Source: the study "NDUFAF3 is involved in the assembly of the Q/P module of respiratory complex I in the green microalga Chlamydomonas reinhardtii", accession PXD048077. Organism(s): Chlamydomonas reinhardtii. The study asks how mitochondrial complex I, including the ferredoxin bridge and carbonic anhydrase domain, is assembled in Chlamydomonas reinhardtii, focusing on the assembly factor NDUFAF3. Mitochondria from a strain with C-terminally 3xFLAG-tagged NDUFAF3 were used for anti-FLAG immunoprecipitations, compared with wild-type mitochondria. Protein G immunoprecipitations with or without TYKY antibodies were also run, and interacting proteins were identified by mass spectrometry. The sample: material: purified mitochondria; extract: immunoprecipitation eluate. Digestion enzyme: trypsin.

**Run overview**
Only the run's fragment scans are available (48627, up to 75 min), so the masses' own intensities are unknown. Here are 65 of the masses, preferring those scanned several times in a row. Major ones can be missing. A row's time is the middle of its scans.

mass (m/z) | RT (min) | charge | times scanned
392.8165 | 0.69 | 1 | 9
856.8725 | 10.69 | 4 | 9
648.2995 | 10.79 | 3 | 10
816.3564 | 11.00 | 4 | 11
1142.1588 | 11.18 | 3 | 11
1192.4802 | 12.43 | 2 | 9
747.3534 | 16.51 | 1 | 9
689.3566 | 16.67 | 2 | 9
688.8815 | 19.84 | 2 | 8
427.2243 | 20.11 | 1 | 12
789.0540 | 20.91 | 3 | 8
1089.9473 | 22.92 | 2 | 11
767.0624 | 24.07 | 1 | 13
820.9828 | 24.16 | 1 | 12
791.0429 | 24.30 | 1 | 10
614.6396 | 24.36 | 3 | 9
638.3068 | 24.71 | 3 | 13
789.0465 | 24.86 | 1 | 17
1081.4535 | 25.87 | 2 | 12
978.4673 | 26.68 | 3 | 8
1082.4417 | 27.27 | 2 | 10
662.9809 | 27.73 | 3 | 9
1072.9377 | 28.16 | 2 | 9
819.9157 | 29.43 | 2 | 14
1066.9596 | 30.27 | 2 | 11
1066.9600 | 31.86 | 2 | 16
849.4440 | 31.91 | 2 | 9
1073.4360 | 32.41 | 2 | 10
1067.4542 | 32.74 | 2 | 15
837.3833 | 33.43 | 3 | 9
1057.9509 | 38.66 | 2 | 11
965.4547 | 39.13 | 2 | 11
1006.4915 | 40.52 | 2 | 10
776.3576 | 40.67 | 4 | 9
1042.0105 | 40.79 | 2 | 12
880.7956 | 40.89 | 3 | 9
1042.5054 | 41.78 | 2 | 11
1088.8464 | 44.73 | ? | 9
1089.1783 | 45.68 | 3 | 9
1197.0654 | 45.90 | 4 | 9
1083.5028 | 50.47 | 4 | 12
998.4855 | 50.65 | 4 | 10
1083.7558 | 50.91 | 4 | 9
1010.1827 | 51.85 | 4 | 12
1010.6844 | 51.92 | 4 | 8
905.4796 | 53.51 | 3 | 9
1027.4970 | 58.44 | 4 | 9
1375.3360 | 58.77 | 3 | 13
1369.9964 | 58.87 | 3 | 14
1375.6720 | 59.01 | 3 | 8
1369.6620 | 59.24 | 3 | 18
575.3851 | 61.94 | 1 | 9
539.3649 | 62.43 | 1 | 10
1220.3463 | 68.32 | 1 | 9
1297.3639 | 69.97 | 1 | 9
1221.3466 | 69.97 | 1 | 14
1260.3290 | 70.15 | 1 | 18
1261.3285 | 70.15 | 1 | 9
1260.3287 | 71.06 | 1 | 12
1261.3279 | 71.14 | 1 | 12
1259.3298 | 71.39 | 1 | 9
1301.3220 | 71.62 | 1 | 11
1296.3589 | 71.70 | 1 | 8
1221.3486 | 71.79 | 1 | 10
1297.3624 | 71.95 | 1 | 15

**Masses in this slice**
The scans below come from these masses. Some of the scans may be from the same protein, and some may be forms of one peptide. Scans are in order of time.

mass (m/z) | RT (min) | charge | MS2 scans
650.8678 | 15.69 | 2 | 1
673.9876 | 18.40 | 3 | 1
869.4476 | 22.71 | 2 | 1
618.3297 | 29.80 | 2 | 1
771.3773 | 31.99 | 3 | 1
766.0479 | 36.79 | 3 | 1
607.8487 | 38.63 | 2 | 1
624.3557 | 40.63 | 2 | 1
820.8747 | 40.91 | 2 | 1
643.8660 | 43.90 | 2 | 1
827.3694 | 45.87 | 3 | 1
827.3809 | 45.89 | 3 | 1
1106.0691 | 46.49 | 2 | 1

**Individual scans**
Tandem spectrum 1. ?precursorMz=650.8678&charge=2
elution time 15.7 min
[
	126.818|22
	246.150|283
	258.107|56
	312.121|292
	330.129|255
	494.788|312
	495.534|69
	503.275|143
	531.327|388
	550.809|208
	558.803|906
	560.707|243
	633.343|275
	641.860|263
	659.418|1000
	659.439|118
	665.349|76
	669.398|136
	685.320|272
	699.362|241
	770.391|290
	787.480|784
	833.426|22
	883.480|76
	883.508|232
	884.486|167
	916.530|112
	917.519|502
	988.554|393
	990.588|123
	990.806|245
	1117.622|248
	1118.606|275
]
Peptide call: AIEAEQKLTAAR (very strong, 99%)
Annotation: EQ internal at 258.107 | EAE-H2O internal at 312.121 | EAE internal at 330.129 | y5 at 531.327 | y10++ at 558.803 | precursor-H2O++ at 641.860 | y6 at 659.418 | b7 at 770.391 | y7 at 787.480 | b8 at 883.480 | y8 at 916.530

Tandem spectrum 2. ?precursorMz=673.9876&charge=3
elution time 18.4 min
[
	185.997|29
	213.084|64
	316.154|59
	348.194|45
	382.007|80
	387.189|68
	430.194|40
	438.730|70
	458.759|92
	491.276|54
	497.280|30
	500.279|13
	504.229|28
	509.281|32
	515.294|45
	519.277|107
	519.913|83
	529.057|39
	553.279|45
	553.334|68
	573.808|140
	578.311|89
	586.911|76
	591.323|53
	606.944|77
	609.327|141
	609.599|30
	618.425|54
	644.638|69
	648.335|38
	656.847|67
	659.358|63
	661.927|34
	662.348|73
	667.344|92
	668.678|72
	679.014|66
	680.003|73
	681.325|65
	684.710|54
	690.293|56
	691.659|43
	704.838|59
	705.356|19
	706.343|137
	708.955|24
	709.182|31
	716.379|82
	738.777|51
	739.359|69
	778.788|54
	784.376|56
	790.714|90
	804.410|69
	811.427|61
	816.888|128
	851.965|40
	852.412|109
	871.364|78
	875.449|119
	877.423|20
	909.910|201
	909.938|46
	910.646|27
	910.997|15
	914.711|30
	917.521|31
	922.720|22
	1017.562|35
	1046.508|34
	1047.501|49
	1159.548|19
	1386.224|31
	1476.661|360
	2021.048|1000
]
Peptide call: SIDAGVDASDDQQDITRGR picked at isotope +1 (strong, 85%)
Annotation: b3 at 316.154 | b4 at 387.189 | y17+++ at 606.944 | y18+++ at 644.638 | y12++ at 681.325 | y15++ at 816.888 | y16++ at 852.412 | y17++ at 909.910 | y13 at 1476.661

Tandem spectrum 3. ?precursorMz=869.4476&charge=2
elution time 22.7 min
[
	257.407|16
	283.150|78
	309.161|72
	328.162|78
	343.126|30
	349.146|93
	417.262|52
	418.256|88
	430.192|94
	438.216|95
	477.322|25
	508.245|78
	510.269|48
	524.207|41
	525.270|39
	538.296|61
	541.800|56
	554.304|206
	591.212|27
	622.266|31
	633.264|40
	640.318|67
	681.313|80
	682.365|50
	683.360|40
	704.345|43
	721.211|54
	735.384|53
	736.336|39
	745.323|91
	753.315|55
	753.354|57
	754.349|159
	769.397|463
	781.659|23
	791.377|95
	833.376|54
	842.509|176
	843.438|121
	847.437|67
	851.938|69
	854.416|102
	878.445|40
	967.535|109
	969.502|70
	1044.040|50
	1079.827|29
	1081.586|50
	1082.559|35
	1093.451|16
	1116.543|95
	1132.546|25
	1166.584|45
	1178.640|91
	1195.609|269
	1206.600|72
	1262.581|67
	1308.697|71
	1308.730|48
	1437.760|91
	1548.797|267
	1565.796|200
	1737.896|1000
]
Peptide call: ATQEINNVVSQHELR (very strong, 99%)
Annotation: NNV internal at 328.162 | b4 at 430.192 | b5-H2O at 525.270 | y4 at 554.304 | y5 at 682.365 | b7-H2O at 753.354 | b7-NH3 at 754.349 | y6 at 769.397 | y8 at 967.535 | b9 at 969.502 | y9 at 1081.586 | b11-H2O at 1166.584 | y10 at 1195.609 | y11 at 1308.697 | y12 at 1437.760 | y13-NH3 at 1548.797 | y13 at 1565.796 | precursor at 1737.896

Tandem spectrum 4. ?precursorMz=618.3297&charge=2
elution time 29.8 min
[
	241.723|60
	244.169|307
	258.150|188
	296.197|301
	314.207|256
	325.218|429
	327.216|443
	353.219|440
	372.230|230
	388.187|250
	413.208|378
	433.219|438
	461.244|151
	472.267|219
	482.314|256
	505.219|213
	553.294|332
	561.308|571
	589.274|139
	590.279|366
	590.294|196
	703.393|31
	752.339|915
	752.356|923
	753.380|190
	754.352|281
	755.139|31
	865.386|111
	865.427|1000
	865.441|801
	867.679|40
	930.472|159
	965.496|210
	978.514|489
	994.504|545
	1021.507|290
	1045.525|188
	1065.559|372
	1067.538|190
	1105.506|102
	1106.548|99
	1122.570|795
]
Peptide call: IGSLLYEDTPK (very strong, 99%)
Annotation: y2 at 244.169 | b3 at 258.150 | SLL-H2O internal at 296.197 | SLL internal at 314.207 | b4-H2O at 353.219 | y7++ at 433.219 | y5 at 589.274 | y6 at 752.339 | y7 at 865.427 | y8 at 978.514 | y9 at 1065.559 | y10 at 1122.570

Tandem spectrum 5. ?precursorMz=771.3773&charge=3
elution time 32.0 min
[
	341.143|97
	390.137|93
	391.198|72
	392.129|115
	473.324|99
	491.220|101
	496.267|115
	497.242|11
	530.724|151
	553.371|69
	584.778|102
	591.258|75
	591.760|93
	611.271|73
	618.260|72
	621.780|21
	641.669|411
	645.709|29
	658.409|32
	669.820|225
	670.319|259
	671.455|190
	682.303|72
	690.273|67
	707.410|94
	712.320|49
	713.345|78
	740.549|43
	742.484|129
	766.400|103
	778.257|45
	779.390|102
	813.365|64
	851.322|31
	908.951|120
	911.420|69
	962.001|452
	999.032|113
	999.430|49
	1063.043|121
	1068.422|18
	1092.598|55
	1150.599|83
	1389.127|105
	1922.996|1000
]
Peptide call: (+42.01)-M(+15.99)EAPPDSNQNEDALAVVAVKR (weak, 60%)
Annotation: b3 at 390.137 | y4 at 473.324 | y18+++ at 641.669 | y6 at 671.455 | y7 at 742.484 | y18++ at 962.001 | y18 at 1922.996

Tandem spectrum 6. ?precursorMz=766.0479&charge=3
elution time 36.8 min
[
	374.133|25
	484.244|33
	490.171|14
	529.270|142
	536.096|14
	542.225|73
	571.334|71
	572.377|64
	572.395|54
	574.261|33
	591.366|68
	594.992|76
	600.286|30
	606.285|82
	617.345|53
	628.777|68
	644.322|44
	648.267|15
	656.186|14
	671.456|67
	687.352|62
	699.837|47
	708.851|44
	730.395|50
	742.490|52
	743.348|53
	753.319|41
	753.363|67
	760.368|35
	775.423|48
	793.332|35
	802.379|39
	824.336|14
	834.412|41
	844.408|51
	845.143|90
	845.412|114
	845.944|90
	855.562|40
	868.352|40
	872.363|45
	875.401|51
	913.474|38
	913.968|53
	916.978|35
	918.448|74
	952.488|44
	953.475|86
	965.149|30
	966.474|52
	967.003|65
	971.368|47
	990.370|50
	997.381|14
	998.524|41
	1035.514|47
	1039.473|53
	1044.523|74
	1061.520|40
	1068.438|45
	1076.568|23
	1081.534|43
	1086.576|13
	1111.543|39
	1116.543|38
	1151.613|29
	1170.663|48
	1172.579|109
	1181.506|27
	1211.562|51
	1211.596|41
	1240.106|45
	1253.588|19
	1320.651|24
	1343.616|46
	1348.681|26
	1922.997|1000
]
Peptide call: (+42.01)-MEAPPDSNQNEDALAVVAVKR (strong, 90%)
Annotation: b3 at 374.133 | y5 at 572.395 | y6 at 671.456 | y7 at 742.490 | precursor-NH3+++ at 760.368 | y8 at 855.562 | y17++ at 913.474 | y17++ M+1 at 913.968 | y18-NH3++ at 953.475 | b20++ at 1061.520 | y11 at 1170.663 | y18 at 1922.997

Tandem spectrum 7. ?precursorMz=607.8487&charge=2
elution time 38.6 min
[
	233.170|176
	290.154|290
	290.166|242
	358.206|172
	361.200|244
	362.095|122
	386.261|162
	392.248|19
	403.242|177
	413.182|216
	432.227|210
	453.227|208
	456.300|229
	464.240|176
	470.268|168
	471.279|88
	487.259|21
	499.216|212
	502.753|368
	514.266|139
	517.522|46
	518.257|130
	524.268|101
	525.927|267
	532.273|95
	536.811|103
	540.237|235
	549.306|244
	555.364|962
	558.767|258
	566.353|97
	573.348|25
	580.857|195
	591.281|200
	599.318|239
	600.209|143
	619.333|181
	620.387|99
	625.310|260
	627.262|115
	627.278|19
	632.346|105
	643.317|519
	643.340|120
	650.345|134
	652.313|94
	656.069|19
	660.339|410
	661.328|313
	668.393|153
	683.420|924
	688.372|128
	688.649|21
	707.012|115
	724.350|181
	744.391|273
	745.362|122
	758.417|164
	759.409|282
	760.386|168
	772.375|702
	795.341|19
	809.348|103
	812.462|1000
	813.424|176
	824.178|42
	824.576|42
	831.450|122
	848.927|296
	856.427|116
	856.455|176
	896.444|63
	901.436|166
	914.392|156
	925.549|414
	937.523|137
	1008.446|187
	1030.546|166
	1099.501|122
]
Peptide call: AAFLEQVAPLR (very strong, 99%)
Annotation: b3 at 290.154 | b4 at 403.242 | y4 at 456.300 | b5-H2O at 514.266 | b5 at 532.273 | y9++ at 536.811 | y5 at 555.364 | a6 at 632.346 | b6-NH3 at 643.317 | b6 at 660.339 | y6 at 683.420 | b7 at 759.409 | y7 at 812.462 | b8-NH3 at 813.424 | y8 at 925.549

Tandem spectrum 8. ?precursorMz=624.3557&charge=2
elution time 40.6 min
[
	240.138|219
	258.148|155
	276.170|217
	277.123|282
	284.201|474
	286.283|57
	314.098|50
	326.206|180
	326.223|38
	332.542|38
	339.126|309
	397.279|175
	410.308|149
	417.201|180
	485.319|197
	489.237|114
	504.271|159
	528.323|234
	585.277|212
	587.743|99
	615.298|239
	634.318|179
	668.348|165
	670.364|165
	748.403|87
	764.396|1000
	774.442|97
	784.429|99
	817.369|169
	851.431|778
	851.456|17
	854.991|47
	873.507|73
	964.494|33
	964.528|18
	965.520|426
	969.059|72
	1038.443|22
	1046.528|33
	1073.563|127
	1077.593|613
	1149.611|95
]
Peptide call: GIILSPYLDTR (very strong, 99%)
Annotation: y2 at 276.170 | b3 at 284.201 | b4 at 397.279 | PYLD internal at 489.237 | y4 at 504.271 | y6 at 764.396 | y7 at 851.431 | y8 at 964.494 | y9 at 1077.593

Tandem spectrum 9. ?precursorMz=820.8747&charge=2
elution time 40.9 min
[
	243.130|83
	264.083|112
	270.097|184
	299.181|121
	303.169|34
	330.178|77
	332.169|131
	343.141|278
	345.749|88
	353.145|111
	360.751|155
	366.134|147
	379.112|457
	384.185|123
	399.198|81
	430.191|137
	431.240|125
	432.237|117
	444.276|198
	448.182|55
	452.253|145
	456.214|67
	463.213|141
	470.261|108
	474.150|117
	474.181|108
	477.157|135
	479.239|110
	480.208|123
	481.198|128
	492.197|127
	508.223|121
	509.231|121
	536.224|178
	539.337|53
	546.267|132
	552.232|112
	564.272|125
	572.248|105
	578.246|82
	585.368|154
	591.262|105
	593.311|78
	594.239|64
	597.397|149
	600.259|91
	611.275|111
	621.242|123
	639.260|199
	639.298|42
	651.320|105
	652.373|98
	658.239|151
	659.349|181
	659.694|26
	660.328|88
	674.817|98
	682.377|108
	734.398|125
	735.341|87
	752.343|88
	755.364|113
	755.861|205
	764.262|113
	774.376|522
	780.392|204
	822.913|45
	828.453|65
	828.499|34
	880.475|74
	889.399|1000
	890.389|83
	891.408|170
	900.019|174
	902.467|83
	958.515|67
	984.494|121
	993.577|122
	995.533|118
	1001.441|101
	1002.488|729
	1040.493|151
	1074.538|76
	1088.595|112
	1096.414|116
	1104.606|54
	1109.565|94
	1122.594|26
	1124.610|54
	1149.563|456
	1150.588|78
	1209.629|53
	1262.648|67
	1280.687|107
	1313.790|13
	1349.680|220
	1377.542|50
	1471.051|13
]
Peptide call: MC(+57.02)SLFIN(+0.98)DLDAGAGR (very strong, 99%)
Annotation: a2 at 264.083 | y7++ at 330.178 | b3 at 379.112 | y5 at 431.240 | b4-H2O at 474.181 | b4 at 492.197 | C(+57.02)SLF internal at 508.223 | y6 at 546.267 | a5 at 611.275 | b5-H2O at 621.242 | b5 at 639.260 | y7 at 659.349 | b6 at 752.343 | y14++ at 755.364 | y14++ M+1 at 755.861 | y8 at 774.376 | y9 at 889.399 | y10-H2O at 984.494 | y10 at 1002.488 | y11 at 1149.563 | y12 at 1262.648 | y13 at 1349.680

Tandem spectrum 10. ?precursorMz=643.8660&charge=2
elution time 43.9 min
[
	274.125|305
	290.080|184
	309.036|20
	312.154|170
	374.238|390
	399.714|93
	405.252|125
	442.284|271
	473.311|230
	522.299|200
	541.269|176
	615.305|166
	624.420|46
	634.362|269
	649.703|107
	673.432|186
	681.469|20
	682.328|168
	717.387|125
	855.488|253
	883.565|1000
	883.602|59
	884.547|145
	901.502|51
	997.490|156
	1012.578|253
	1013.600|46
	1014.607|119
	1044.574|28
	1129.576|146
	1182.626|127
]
Peptide call: LC(+57.02)EPISIVLGGK picked at isotope +1 (strong, 90%)
Annotation: b2 at 274.125 | C(+57.02)E internal at 290.080 | y4 at 374.238 | y9++ at 442.284 | y5 at 473.311 | precursor-H2O++ at 634.362 | y7 at 673.432 | b6-H2O at 682.328 | y9 at 883.565

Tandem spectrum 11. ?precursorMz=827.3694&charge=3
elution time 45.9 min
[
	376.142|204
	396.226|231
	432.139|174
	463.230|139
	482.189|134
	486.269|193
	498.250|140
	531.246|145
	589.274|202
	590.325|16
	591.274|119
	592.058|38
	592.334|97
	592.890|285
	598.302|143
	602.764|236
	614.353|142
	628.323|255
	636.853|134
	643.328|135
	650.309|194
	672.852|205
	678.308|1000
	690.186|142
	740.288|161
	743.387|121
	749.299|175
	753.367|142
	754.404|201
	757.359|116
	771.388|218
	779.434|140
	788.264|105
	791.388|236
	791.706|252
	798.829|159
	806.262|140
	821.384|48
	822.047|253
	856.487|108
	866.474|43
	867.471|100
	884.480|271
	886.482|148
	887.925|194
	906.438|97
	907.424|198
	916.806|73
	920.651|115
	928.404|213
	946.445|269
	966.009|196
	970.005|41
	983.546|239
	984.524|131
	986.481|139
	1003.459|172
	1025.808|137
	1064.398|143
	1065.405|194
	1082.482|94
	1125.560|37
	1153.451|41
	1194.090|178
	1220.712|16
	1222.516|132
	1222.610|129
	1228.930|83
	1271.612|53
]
Peptide call: TAAGLVEELVDC(+57.02)SGGDDISEETGR (strong, 90%)
Annotation: b5-H2O at 396.226 | y5 at 591.274 | y12-H2O++ at 602.764 | y6 at 678.308 | y14-H2O++ at 740.288 | y14++ at 749.299 | b8-H2O at 753.367 | b8 at 771.388 | y7 at 791.388 | y15++ at 798.829 | precursor-H2O+++ at 821.384 | b9-H2O at 866.474 | b9 at 884.480 | b10 at 983.546 | y12 at 1222.516

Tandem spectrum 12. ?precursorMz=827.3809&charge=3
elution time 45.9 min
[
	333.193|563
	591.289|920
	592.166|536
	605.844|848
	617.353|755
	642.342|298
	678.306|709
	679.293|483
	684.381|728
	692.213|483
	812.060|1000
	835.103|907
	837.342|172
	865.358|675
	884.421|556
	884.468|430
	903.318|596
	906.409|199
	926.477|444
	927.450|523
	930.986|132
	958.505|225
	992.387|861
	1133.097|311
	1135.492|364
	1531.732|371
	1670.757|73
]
Peptide call: TAAGLVEELVDC(+57.02)SGGDDISEETGR (strong, 90%)
Annotation: y3 at 333.193 | b7 at 642.342 | y6 at 678.306 | b9 at 884.468 | y8 at 906.409 | y11 at 1135.492

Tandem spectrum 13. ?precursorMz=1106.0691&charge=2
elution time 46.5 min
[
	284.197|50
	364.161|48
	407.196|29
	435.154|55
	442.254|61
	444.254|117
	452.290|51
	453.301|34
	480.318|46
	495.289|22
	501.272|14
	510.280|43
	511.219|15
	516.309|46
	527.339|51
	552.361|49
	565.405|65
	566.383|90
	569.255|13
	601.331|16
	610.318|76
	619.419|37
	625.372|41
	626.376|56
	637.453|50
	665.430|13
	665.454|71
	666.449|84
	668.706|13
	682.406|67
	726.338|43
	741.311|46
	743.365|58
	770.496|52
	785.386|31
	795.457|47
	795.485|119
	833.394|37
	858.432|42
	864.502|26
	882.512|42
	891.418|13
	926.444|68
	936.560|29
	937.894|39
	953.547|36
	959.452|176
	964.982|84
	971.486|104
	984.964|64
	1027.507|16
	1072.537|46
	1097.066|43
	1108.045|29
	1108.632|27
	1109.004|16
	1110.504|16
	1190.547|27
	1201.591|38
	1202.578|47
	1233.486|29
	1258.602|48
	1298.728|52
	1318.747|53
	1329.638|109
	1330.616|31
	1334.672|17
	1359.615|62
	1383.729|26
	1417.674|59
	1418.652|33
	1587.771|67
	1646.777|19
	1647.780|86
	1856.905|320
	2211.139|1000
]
Peptide call: LGIAPIVMSAGELESGNAGEPAK (very strong, 99%)
Annotation: b3 at 284.197 | y4 at 444.254 | b5 at 452.290 | y5 at 501.272 | y8-NH3 at 726.338 | y8 at 743.365 | b8 at 795.485 | b9-H2O at 864.502 | b9 at 882.512 | b10 at 953.547 | y10 at 959.452 | y11 at 1072.537 | precursor-H2O++ at 1097.066 | y12 at 1201.591 | y13 at 1258.602 | y14 at 1329.638 | y17 at 1646.777 | y19 at 1856.905 | precursor at 2211.139

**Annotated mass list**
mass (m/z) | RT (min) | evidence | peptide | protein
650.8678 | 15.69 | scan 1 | AIEAEQKLTAAR | atpF
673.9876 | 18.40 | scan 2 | SIDAGVDASDDQQDITRGR picked at isotope +1 | Ribulose bisphosphate carboxylase/oxygenase activase, chloroplastic (P23489)
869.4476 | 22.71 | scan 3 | ATQEINNVVSQHELR | atpF
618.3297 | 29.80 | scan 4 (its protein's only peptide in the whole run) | IGSLLYEDTPK | Uncharacterized protein (A8J850) (rests on one peptide)
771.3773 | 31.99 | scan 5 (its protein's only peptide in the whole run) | (+42.01)-M(+15.99)EAPPDSNQNEDALAVVAVKR (uncertain) | ADP/ATP translocase (A0A2K3DRI1), if the peptide is right (rests on one peptide)
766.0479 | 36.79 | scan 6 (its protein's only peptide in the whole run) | (+42.01)-MEAPPDSNQNEDALAVVAVKR | ADP/ATP translocase (A0A2K3DRI1) (rests on one peptide)
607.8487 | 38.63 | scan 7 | AAFLEQVAPLR | Uncharacterized protein (A0A2K3DA87)
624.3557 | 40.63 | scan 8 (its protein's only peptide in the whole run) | GIILSPYLDTR | Uncharacterized protein (A0A2K3DGM1) (rests on one peptide)
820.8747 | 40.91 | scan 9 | MC(+57.02)SLFIN(+0.98)DLDAGAGR | Ribulose bisphosphate carboxylase/oxygenase activase, chloroplastic (P23489)
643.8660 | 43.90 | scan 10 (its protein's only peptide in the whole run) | LC(+57.02)EPISIVLGGK picked at isotope +1 | Uncharacterized protein (A0A2K3E488) (rests on one peptide)
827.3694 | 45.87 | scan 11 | TAAGLVEELVDC(+57.02)SGGDDISEETGR | Uncharacterized protein (A0A2K3DA87)
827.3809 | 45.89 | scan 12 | TAAGLVEELVDC(+57.02)SGGDDISEETGR | Uncharacterized protein (A0A2K3DA87)
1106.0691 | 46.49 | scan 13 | LGIAPIVMSAGELESGNAGEPAK | Ribulose bisphosphate carboxylase/oxygenase activase, chloroplastic (P23489)

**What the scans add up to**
- Scans 1 and 3: 2 peptides of ATP synthase subunit b, chloroplastic (atpF, Q8HTL5). These scans cover residues 67-78 and 99-113 of its 175 residues.
- Scans 2, 9 and 13: 3 peptides of Ribulose bisphosphate carboxylase/oxygenase activase, chloroplastic (P23489). These scans cover residues 45-63, 155-177 and 195-209 of its 408 residues.
- Scans 7, 11 and 12: 2 peptides of Uncharacterized protein (CHLRE_10g436650v5, A0A2K3DA87). These scans cover residues 432-442 and 484-507 of its 719 residues.